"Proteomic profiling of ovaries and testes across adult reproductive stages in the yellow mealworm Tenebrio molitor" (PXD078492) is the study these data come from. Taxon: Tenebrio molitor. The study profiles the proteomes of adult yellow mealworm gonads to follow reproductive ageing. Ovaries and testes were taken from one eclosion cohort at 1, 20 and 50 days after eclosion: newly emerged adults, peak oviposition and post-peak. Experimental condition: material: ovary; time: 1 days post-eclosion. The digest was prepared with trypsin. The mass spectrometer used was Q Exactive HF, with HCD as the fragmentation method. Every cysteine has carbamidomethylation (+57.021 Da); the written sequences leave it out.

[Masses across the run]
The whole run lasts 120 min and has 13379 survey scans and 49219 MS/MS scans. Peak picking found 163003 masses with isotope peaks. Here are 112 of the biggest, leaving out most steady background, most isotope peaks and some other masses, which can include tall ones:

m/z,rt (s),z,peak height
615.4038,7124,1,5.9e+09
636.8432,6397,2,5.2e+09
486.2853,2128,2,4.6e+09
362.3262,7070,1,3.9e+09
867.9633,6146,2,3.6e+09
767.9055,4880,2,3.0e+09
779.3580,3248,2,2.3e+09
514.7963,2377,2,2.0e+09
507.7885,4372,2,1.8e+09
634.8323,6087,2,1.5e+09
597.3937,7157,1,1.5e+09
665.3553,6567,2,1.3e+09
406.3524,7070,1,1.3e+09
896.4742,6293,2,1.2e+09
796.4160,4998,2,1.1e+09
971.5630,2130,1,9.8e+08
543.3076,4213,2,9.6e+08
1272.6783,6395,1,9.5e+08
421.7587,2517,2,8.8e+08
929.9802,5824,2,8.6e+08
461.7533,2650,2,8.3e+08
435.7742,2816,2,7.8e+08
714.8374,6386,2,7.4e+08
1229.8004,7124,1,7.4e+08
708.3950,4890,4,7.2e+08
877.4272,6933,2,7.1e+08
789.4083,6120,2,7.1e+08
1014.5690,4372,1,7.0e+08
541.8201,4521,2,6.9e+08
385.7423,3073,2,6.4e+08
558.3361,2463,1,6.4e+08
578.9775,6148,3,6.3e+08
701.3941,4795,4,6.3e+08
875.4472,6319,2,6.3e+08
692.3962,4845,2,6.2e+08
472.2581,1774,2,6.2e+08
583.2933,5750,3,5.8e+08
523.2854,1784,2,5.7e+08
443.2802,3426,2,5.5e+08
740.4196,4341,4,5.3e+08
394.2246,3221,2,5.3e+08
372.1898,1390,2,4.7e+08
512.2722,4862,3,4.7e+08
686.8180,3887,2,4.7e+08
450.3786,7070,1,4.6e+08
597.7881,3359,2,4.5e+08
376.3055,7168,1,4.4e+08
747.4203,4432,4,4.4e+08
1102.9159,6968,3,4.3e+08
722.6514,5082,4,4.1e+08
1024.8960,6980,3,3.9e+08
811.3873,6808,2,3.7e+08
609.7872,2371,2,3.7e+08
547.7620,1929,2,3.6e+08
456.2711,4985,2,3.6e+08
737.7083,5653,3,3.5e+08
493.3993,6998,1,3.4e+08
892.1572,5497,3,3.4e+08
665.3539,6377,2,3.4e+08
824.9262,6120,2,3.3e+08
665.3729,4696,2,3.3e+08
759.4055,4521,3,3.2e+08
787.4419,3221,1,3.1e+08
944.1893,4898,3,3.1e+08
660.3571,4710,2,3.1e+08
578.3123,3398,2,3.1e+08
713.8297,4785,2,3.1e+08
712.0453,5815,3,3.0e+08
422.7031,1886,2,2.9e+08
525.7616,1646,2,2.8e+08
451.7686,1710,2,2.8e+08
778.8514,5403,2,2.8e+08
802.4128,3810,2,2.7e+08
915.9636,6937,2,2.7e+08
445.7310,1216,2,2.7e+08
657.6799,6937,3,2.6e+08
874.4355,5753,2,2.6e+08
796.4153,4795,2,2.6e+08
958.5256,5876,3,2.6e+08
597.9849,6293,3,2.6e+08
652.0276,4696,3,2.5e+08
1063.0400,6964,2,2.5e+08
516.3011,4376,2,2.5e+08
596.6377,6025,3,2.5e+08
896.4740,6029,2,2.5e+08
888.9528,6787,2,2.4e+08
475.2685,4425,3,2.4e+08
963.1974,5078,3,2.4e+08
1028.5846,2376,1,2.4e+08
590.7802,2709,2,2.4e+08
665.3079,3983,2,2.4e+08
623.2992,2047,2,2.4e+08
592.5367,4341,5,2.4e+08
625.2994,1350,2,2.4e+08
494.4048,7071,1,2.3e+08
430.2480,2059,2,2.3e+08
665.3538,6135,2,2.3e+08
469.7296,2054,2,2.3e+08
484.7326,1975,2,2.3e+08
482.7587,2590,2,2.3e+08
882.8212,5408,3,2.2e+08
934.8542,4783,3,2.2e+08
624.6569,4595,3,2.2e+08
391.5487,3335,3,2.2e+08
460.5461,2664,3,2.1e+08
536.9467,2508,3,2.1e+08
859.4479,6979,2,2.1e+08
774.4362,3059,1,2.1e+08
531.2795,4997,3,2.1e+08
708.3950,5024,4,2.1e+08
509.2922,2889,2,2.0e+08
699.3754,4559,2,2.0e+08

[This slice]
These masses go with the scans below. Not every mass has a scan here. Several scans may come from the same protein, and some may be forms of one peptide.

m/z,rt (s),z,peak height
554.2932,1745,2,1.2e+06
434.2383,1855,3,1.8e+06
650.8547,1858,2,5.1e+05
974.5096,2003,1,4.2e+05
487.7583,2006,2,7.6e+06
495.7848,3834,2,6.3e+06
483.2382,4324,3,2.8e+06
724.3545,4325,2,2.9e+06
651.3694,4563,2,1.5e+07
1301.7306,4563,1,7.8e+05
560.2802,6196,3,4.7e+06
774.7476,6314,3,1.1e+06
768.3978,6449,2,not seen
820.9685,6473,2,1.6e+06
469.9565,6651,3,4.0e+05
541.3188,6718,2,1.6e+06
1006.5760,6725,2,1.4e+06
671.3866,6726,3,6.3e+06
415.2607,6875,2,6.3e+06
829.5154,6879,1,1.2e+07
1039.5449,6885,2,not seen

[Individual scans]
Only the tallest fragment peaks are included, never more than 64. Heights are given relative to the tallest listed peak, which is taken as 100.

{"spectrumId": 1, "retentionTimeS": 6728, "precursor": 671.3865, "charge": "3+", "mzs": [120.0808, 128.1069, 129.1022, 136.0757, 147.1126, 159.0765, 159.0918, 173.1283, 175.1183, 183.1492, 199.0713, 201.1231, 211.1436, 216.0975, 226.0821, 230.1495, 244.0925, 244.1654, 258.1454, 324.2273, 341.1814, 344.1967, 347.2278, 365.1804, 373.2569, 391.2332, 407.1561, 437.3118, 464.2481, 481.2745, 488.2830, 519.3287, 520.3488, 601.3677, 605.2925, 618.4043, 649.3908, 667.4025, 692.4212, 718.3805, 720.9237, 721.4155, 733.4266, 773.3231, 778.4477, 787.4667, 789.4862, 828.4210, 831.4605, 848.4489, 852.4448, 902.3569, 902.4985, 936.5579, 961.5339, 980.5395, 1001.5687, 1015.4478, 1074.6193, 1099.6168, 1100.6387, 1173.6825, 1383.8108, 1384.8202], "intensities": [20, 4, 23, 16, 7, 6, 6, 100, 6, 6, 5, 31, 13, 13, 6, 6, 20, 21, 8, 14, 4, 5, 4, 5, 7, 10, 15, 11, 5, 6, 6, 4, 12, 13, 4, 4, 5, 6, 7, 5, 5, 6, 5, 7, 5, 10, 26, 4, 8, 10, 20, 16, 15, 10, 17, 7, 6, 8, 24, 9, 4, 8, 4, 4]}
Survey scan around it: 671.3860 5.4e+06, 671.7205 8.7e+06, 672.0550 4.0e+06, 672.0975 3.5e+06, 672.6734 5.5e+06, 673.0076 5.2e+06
Peptide candidates: {"TVTGVNGPLVILDDVKFPK": "very high, 99%"}
Labelled peaks: 120.0808 F immonium, 129.1022 y(1)-H2O+, 147.1126 y(1)+, 159.0765 internal TG, 173.1283 a(2)+, 183.1492 internal PL-CO, 201.1231 b(2)+, 211.1436 internal PL, 244.1654 y(2)+, 258.1454 internal VTG, 341.1814 b(4)-H2O+, 391.2332 y(3)+, 481.2745 y(8)++, 519.3287 y(4)+, 601.3677 y(5)-NH3+, 692.4212 y(12)++, 720.9237 y(13)++, 733.4266 y(6)+, 848.4489 y(7)+, 961.5339 y(8)+, 1074.6193 y(9)+, 1173.6825 y(10)+, 1383.8108 y(12)+, 1384.8202 y(12)+ isotope

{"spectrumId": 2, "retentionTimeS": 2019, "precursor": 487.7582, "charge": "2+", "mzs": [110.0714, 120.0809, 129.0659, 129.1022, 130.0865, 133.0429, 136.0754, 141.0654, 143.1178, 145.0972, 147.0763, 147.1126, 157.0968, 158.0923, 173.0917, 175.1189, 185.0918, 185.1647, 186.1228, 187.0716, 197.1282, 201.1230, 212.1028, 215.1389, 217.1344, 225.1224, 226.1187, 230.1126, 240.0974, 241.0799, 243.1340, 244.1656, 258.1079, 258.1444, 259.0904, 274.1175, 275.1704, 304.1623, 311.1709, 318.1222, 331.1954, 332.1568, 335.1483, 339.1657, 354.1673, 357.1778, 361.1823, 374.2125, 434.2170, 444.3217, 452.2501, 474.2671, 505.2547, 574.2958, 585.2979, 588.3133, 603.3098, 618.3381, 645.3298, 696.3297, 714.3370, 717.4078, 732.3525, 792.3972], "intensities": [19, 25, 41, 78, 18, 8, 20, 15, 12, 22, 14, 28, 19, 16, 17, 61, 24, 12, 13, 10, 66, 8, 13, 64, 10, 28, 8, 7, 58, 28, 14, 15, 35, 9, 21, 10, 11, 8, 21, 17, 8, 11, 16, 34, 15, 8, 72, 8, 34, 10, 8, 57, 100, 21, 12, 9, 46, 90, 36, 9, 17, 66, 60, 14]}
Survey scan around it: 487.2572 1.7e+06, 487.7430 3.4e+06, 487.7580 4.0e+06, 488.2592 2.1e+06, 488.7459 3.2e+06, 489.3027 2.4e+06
Peptide candidates: {"EQVLAVCR": "very high, 99%"}
Labelled peaks: 133.0429 C(cam) immonium, 158.0923 y(1)-NH3+, 175.1189 y(1)+, 230.1126 a(2)+, 240.0974 b(2)-H2O+, 241.0799 b(2)-NH3+, 258.1079 b(2)+, 318.1222 y(2)-NH3+, 335.1483 y(2)+, 339.1657 b(3)-H2O+, 357.1778 b(3)+, 434.2170 y(3)+, 452.2501 b(4)-H2O+, 505.2547 y(4)+, 618.3381 y(5)+, 717.4078 y(6)+
Likely interfering peptide: ELEELGER (2+), giving 243.1340 b(2)+, 304.1623 y(2)+, 361.1823 y(3)+, 474.2671 y(4)+, 603.3098 y(5)+, 732.3525 y(6)+

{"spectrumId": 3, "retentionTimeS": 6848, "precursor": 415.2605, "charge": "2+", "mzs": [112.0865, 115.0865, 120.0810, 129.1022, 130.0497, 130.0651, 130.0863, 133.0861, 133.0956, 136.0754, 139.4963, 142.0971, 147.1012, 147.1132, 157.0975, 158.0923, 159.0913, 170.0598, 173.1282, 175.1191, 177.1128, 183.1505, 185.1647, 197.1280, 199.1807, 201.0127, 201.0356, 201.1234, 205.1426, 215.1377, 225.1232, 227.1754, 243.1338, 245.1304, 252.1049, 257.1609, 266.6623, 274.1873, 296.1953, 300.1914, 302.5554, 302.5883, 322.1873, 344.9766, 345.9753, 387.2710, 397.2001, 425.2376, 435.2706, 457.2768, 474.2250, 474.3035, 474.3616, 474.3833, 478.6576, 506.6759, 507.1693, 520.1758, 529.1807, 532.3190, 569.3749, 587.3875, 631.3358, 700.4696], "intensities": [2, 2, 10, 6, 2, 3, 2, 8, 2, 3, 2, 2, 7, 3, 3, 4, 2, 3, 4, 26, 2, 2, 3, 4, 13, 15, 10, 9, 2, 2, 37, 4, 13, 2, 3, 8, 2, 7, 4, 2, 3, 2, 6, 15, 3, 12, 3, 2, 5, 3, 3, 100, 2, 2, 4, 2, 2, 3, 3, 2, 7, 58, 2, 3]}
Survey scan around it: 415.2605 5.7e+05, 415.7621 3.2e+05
Peptide candidates: {"[Acetyl]-SLLSLVR": "very high, 98%"}
Labelled peaks: 112.0865 R-NH3 immonium, 130.0497 b(1)+, 158.0923 y(1)-NH3+, 173.1282 internal LS-CO, 175.1191 y(1)+, 199.1807 internal LL-CO, 201.1234 internal LS, 215.1377 a(2)+, 225.1232 b(2)-H2O+, 227.1754 internal LL, 243.1338 b(2)+, 257.1609 y(2)-NH3+, 274.1873 y(2)+, 300.1914 internal SLV, 387.2710 y(3)+, 425.2376 b(4)-H2O+, 457.2768 y(4)-NH3+, 474.3035 y(4)+, 569.3749 y(5)-H2O+, 587.3875 y(5)+, 700.4696 y(6)+

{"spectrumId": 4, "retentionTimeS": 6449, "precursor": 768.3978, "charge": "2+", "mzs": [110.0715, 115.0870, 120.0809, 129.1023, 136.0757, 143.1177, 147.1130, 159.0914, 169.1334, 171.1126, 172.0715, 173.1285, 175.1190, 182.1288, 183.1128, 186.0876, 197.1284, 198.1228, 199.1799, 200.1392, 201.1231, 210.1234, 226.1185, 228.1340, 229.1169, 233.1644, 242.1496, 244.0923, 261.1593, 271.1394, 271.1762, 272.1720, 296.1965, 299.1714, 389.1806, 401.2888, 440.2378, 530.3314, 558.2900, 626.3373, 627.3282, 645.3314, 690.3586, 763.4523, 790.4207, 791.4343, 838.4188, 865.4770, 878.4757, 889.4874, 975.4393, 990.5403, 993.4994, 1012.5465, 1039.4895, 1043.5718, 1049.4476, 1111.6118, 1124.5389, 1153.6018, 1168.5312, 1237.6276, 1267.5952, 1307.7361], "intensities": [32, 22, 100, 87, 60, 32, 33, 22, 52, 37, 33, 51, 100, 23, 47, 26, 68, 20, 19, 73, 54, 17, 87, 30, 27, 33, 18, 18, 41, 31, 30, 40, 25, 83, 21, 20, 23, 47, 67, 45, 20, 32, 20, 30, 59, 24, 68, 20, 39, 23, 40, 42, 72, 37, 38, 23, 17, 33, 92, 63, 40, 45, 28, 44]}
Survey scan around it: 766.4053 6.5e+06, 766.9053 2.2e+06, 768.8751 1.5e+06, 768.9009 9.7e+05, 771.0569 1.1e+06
Peptide candidates: {"IGQLMDDYIQALR": "very high, 99%"}
Labelled peaks: 136.0757 Y immonium, 143.1177 a(2)+, 171.1126 b(2)+, 175.1190 y(1)+, 271.1762 a(3)+, 299.1714 b(3)+, 763.4523 y(6)+, 878.4757 y(7)+, 993.4994 y(8)+, 1124.5389 y(9)+, 1237.6276 y(10)+

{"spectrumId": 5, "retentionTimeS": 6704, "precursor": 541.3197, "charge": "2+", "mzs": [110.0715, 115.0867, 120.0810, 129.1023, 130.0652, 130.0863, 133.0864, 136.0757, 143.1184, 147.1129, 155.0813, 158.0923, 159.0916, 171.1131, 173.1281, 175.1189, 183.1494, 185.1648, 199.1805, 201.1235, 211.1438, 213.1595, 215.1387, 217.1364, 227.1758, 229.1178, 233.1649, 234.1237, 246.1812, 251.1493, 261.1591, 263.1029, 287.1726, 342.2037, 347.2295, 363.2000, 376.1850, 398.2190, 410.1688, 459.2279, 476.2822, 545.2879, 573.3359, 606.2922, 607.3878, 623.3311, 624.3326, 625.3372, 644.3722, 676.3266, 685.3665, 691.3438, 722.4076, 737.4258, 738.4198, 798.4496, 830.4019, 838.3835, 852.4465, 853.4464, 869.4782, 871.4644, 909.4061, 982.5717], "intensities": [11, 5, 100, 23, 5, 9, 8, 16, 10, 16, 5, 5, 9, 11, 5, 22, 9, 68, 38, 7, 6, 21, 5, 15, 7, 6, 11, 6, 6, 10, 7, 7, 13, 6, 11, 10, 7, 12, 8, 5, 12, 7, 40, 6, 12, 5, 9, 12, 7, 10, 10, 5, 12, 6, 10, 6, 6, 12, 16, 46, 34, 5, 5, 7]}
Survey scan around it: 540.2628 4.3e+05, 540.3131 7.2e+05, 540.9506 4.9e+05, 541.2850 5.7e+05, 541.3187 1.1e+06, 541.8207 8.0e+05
Peptide candidates: {"VLFDFLTVK": "very high, 99%"}
Labelled peaks: 120.0810 F immonium, 129.1023 y(1)-H2O+, 130.0863 y(1)-NH3+, 147.1129 y(1)+, 185.1648 a(2)+, 213.1595 b(2)+, 246.1812 y(2)+, 347.2295 y(3)+, 376.1850 internal LFD, 410.1688 internal FDF, 607.3878 y(5)+, 722.4076 y(6)+, 852.4465 y(7)-NH3+, 869.4782 y(7)+, 982.5717 y(8)+

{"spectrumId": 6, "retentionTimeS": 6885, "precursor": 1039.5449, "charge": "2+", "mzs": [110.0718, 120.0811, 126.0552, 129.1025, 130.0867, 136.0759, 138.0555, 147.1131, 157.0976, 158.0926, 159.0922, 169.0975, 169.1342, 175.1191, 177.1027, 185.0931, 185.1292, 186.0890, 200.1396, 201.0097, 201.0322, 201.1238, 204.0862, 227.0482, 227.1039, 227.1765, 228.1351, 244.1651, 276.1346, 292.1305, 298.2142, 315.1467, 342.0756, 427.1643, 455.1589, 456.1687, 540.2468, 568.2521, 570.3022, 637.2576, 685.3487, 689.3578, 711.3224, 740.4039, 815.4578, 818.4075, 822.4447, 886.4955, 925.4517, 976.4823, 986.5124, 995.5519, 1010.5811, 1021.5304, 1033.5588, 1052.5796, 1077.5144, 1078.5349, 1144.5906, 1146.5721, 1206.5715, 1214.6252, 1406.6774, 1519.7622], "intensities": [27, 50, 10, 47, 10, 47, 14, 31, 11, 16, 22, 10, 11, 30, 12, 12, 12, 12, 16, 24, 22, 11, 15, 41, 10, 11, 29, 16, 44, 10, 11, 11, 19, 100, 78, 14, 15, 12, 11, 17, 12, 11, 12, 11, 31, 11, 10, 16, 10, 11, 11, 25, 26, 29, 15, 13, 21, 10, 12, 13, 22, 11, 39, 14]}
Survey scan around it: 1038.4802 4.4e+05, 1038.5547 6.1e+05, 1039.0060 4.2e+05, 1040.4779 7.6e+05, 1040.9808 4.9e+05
Peptide candidates: {"FQVSLDVQQFAPEEITVK": "high, 90%"}
Labelled peaks: 120.0811 F immonium, 129.1025 y(1)-H2O+, 130.0867 y(1)-NH3+, 147.1131 y(1)+, 276.1346 b(2)+, 815.4578 y(7)+, 886.4955 y(8)+, 1033.5588 y(9)+, 1144.5906 y(10)-NH3+

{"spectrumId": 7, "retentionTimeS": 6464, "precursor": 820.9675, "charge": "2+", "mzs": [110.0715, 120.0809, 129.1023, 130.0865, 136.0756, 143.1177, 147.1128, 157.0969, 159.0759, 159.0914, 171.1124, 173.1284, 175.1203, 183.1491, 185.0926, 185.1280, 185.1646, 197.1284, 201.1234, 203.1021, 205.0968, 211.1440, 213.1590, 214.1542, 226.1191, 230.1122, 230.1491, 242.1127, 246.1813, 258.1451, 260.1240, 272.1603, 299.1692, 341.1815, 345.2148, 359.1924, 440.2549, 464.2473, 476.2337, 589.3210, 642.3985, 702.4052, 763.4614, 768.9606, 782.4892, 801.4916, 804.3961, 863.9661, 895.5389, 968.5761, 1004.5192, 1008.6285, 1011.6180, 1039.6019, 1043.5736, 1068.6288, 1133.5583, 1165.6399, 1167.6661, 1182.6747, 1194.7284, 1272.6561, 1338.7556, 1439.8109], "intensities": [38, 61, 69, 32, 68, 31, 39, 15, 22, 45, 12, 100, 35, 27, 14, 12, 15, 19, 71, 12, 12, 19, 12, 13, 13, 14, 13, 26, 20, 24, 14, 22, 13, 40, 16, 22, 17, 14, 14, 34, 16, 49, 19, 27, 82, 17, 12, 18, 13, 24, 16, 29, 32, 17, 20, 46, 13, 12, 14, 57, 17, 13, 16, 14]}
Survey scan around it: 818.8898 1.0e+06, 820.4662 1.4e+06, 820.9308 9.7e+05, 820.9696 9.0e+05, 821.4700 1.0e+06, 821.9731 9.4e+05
Peptide candidates: {"TVTGVNGPLVILDDVK isolated at M+1": "very high, 99%"}
Labelled peaks: 129.1023 y(1)-H2O+, 130.0865 y(1)-NH3+, 147.1128 y(1)+, 173.1284 a(2)+, 201.1234 b(2)+, 246.1813 y(2)+, 258.1451 internal VTG, 341.1815 b(4)-H2O+, 359.1924 b(4)+, 440.2549 b(5)-H2O+, 476.2337 y(4)+, 589.3210 y(5)+, 702.4052 y(6)+, 1011.6180 y(9)+, 1068.6288 y(10)+, 1165.6399 y(11)-NH3+, 1182.6747 y(11)+, 1338.7556 y(13)+, 1439.8109 y(14)+

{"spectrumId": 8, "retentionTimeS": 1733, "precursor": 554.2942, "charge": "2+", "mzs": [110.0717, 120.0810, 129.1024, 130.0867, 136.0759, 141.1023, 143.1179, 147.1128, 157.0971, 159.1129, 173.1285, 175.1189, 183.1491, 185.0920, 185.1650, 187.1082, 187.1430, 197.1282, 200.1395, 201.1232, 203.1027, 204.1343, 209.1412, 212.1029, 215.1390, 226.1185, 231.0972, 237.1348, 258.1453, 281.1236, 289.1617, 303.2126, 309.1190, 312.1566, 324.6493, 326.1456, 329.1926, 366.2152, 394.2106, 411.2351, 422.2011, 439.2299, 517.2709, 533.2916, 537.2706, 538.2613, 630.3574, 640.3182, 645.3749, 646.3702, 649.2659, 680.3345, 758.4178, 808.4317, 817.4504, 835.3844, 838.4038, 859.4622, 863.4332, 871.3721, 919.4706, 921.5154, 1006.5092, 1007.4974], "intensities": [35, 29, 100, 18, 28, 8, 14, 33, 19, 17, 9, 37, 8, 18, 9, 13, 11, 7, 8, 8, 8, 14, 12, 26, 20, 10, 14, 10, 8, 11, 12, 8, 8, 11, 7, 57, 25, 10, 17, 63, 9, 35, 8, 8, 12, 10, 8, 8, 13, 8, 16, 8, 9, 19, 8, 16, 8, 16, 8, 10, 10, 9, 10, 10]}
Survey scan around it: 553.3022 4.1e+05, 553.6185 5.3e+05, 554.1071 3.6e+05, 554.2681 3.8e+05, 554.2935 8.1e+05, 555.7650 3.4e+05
Peptide candidates: {"VSGDTITVEGK isolated at M+2": "high, 90%"}
Labelled peaks: 129.1024 y(1)-H2O+, 130.0867 y(1)-NH3+, 147.1128 y(1)+, 159.1129 a(2)+, 187.1082 b(2)+, 204.1343 y(2)+, 226.1185 b(3)-H2O+, 258.1453 y(5)-H2O++, 533.2916 y(5)+, 646.3702 y(6)+, 919.4706 y(9)+, 1006.5092 y(10)+

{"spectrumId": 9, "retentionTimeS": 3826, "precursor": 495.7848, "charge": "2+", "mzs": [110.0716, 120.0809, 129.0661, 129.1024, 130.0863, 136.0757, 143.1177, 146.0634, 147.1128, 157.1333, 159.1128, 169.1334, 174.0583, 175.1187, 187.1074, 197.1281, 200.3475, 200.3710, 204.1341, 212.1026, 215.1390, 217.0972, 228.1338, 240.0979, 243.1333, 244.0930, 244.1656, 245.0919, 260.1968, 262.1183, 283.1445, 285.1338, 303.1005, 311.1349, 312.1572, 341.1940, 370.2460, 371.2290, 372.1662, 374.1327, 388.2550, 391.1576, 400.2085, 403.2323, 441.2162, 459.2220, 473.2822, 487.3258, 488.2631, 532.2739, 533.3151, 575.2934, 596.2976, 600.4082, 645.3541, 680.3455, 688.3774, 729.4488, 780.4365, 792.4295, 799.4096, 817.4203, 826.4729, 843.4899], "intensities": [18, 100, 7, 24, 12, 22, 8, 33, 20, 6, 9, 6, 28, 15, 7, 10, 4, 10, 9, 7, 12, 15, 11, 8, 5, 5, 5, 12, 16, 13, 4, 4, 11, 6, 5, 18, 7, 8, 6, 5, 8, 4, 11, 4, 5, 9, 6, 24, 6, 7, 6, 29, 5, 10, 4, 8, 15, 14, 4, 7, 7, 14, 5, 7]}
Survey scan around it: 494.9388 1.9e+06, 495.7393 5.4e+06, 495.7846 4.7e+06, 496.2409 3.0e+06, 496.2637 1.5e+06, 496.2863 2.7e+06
Peptide candidates: {"FNEIVQLK": "very high, 98%"}
Labelled peaks: 120.0809 F immonium, 129.1024 y(1)-H2O+, 130.0863 y(1)-NH3+, 147.1128 y(1)+, 244.1656 y(4)++, 245.0919 b(2)-NH3+, 260.1968 y(2)+, 262.1183 b(2)+, 370.2460 y(3)-H2O+, 371.2290 y(3)-NH3+, 374.1327 b(3)-NH3+, 388.2550 y(3)+, 391.1576 b(3)+, 487.3258 y(4)+, 600.4082 y(5)+, 729.4488 y(6)+, 826.4729 y(7)-NH3+, 843.4899 y(7)+

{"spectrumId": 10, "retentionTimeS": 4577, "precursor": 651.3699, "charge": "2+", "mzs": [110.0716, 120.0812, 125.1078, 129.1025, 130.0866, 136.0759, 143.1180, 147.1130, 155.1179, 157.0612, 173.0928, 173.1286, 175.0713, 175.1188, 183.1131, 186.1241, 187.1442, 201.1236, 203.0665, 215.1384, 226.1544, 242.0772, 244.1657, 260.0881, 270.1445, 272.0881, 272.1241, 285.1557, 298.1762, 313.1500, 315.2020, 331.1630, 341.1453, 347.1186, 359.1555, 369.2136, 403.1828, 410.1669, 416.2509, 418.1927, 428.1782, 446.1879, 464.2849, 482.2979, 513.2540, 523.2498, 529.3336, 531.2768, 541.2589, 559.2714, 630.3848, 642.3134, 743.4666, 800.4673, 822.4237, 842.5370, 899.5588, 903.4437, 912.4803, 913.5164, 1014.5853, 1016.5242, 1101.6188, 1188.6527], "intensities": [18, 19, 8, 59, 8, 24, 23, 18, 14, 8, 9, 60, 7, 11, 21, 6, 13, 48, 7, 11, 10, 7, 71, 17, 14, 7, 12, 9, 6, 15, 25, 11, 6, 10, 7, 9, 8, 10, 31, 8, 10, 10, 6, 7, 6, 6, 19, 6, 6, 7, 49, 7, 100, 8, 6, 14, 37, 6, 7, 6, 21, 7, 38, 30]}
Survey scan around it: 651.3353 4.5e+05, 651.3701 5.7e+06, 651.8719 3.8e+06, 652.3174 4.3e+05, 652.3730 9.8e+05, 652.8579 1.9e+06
Peptide candidates: {"LSSDGVLTITAPK": "very high, 99%"}
Labelled peaks: 129.1025 y(1)-H2O+, 130.0866 y(1)-NH3+, 147.1130 y(1)+, 157.0612 internal SS-H2O, 173.0928 internal TA, 173.1286 a(2)+, 175.0713 internal SS, 183.1131 b(2)-H2O+, 187.1442 internal LT-CO, 201.1236 b(2)+, 203.0665 internal SD, 215.1384 internal LT, 226.1544 y(2)-H2O+, 242.0772 internal SDG-H2O, 244.1657 y(2)+, 260.0881 internal SDG, 270.1445 b(3)-H2O+, 272.1241 internal DGV, 298.1762 y(3)-NH3+, 315.2020 y(3)+, 347.1186 internal SSDG, 359.1555 internal SDGV, 403.1828 b(4)+, 416.2509 y(4)+, 529.3336 y(5)+, 531.2768 a(6)+, 541.2589 b(6)-H2O+, 559.2714 b(6)+, 630.3848 y(6)+, 743.4666 y(7)+, 842.5370 y(8)+, 899.5588 y(9)+, 1014.5853 y(10)+, 1101.6188 y(11)+, 1188.6527 y(12)+

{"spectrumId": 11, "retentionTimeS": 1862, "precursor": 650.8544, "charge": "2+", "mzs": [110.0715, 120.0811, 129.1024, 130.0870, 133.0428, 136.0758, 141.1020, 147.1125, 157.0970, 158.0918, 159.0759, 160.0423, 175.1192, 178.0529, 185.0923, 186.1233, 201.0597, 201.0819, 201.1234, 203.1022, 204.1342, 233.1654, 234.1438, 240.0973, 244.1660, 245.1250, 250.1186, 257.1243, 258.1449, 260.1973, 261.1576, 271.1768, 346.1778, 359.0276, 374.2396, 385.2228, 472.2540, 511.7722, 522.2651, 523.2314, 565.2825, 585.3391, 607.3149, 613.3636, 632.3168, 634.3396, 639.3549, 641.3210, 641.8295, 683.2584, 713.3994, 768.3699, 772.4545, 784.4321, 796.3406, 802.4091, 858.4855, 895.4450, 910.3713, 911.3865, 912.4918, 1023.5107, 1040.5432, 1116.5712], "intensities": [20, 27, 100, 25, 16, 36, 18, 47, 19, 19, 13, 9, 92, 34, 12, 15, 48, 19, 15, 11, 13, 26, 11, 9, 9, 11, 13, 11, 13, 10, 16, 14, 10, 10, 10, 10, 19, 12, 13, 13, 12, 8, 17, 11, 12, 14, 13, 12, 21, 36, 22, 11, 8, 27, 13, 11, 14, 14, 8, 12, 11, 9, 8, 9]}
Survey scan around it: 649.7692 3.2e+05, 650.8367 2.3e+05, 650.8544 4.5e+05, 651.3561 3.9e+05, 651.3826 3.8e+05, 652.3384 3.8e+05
Peptide candidates: {"LFQQAGAISHTK": "very high, 99%"}
Labelled peaks: 110.0715 H immonium, 120.0811 F immonium, 129.1024 y(1)-H2O+, 130.0870 y(1)-NH3+, 147.1125 y(1)+, 233.1654 a(2)+, 257.1243 internal QAG, 261.1576 b(2)+, 385.2228 y(3)+, 472.2540 y(4)+, 511.7722 y(10)-H2O++, 585.3391 y(5)+, 639.3549 y(6)-NH3+, 713.3994 y(7)+, 784.4321 y(8)+, 912.4918 y(9)+, 1023.5107 y(10)-NH3+, 1040.5432 y(10)+

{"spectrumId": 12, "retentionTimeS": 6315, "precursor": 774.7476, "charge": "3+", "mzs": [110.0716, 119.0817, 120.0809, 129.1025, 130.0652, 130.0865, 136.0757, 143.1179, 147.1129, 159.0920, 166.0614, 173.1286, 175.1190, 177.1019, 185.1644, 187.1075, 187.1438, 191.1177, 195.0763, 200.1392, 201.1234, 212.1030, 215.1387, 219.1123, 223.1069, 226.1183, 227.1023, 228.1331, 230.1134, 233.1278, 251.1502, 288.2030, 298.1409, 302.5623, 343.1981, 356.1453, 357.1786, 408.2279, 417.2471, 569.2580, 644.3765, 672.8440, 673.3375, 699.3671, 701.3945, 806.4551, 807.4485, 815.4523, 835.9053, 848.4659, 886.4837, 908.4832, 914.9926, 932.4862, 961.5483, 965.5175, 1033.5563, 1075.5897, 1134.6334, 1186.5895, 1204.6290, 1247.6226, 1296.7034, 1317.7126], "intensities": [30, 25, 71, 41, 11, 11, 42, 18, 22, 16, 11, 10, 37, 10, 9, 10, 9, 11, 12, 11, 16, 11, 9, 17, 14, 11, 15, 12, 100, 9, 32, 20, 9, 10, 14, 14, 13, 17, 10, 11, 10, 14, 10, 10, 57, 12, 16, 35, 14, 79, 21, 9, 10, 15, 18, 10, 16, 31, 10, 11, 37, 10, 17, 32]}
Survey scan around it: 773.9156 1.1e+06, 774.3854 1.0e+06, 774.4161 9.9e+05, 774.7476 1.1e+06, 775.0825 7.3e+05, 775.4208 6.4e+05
Peptide candidates: {"NKFQVSLDVQQFAPEEITVK isolated at M+2": "high, 90%"}
Labelled peaks: 120.0809 F immonium, 129.1025 y(1)-H2O+, 130.0865 y(1)-NH3+, 147.1129 y(1)+, 226.1183 b(2)-NH3+, 408.2279 y(7)++, 815.4523 y(7)+, 886.4837 y(8)+, 932.4862 b(8)+, 1033.5563 y(9)+

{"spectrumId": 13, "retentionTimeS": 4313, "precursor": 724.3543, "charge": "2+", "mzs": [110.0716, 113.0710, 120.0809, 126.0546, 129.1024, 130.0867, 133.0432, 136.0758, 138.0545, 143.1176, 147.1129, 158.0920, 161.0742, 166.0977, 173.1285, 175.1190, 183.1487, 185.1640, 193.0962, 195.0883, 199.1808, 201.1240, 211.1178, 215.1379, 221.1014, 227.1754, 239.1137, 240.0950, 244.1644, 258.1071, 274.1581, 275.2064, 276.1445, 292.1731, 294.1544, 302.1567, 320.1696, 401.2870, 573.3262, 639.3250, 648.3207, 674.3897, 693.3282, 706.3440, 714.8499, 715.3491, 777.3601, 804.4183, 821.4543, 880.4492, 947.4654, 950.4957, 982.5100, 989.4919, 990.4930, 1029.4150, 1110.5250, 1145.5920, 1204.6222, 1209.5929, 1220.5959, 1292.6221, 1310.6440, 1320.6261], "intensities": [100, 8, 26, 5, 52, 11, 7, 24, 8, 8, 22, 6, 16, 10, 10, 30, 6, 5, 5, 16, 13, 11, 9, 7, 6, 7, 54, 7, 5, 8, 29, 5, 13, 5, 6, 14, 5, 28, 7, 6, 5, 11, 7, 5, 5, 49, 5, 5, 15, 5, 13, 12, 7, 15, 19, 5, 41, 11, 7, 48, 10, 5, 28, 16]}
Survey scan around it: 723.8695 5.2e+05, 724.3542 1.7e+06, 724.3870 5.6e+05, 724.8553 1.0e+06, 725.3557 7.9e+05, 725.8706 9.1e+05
Peptide candidates: {"HTVCEFTGDILR": "very high, 99%"}
Labelled peaks: 110.0716 H immonium, 120.0809 F immonium, 133.0432 C(cam) immonium, 158.0920 y(1)-NH3+, 173.1285 internal TV-CO, 175.1190 y(1)+, 199.1808 internal IL-CO, 201.1240 internal TV, 211.1178 a(2)+, 221.1014 b(2)-H2O+, 227.1754 internal IL, 239.1137 b(2)+, 320.1696 b(3)-H2O+, 401.2870 y(3)+, 674.3897 y(6)+, 715.3491 prec-H2O++, 804.4183 y(7)-NH3+, 821.4543 y(7)+, 950.4957 y(8)+, 1029.4150 b(9)-H2O+, 1110.5250 y(9)+, 1209.5929 y(10)+, 1292.6221 y(11)-H2O+, 1310.6440 y(11)+

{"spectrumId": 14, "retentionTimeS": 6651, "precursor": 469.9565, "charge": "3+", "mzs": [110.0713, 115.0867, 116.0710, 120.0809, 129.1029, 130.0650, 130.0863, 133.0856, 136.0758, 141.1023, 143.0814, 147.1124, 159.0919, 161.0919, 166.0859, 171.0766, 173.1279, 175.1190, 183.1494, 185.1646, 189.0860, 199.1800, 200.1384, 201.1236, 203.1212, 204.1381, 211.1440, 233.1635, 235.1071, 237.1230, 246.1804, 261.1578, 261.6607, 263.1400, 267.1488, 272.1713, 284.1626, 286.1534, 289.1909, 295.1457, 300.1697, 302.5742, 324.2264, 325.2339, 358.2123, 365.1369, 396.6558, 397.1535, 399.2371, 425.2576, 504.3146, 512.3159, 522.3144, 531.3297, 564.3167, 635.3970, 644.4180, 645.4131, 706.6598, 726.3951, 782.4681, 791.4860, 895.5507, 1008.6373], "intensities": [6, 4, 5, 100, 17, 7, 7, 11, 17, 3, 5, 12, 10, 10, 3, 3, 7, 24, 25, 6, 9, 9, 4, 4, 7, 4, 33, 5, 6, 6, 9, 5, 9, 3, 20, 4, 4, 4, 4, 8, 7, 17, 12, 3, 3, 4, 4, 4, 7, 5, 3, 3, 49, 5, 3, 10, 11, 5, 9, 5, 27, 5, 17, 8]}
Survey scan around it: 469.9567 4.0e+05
Peptide candidates: {"TSLPLIFLPLHR isolated at M+1": "very high, 99%"}
Labelled peaks: 110.0713 H immonium, 120.0809 F immonium, 161.0919 a(2)+, 171.0766 b(2)-H2O+, 173.1279 internal SL-CO, 175.1190 y(1)+, 183.1494 internal LP-CO, 189.0860 b(2)+, 201.1236 internal SL, 211.1440 internal LP, 233.1635 internal IF-CO, 261.1578 internal IF, 261.6607 y(4)++, 284.1626 b(3)-H2O+, 324.2264 internal LPL, 358.2123 internal FLP, 425.2576 y(3)+, 522.3144 y(4)+, 635.3970 y(5)+, 782.4681 y(6)+, 895.5507 y(7)+, 1008.6373 y(8)+

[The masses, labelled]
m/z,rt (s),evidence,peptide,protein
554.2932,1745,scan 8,VSGDTITVEGK isolated at M+2,Uncharacterized protein (A0A8J6HBD3)
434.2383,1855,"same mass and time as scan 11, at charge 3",LFQQAGAISHTK,CLIP domain-containing serine protease (A0A8J6H8L3)
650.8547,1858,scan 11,LFQQAGAISHTK,CLIP domain-containing serine protease (A0A8J6H8L3)
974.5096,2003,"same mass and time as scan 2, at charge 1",EQVLAVCR,xanthine dehydrogenase (A0A8J6H3T9)
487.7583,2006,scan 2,EQVLAVCR,xanthine dehydrogenase (A0A8J6H3T9)
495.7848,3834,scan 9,FNEIVQLK,xanthine dehydrogenase (A0A8J6H3T9)
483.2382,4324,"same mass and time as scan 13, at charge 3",HTVCEFTGDILR,xanthine dehydrogenase (A0A8J6H3T9)
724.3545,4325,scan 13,HTVCEFTGDILR,xanthine dehydrogenase (A0A8J6H3T9)
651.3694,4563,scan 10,LSSDGVLTITAPK,Uncharacterized protein (A0A8J6HBD3)
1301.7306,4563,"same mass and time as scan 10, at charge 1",LSSDGVLTITAPK,Uncharacterized protein (A0A8J6HBD3)
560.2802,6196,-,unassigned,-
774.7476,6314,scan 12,NKFQVSLDVQQFAPEEITVK isolated at M+2,Uncharacterized protein (A0A8J6HBD3)
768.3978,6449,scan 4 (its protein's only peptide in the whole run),IGQLMDDYIQALR,Uncharacterized protein (A0A8J6LBX6) (rests on one peptide)
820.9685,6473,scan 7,TVTGVNGPLVILDDVK isolated at M+1,xanthine dehydrogenase (A0A8J6H3T9)
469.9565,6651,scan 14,TSLPLIFLPLHR isolated at M+1,xanthine dehydrogenase (A0A8J6H3T9)
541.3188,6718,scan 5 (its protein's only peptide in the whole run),VLFDFLTVK,UBX domain-containing protein (A0A8J6HRT0) (rests on one peptide)
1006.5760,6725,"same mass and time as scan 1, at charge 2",TVTGVNGPLVILDDVKFPK,xanthine dehydrogenase (A0A8J6H3T9)
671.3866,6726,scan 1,TVTGVNGPLVILDDVKFPK,xanthine dehydrogenase (A0A8J6H3T9)
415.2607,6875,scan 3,[Acetyl]-SLLSLVR,Uncharacterized protein (A0A8J6HBD3)
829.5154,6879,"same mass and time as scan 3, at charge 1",[Acetyl]-SLLSLVR,Uncharacterized protein (A0A8J6HBD3)
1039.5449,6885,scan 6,FQVSLDVQQFAPEEITVK,Uncharacterized protein (A0A8J6HBD3)

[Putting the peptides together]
- Scans 1, 2, 7, 9, 13 and 14: 6 peptides of xanthine dehydrogenase (GEV33_011506, A0A8J6H3T9). These scans cover residues 1293-1300, 1312-1338, 1372-1383 and 2343-2354 of its 2914 residues.
- Scans 3, 6, 8, 10 and 12: 5 peptides of Uncharacterized protein (GEV33_011118, A0A8J6HBD3). These scans cover residues 2-8, 74-104 and 138-150 of its 1243 residues.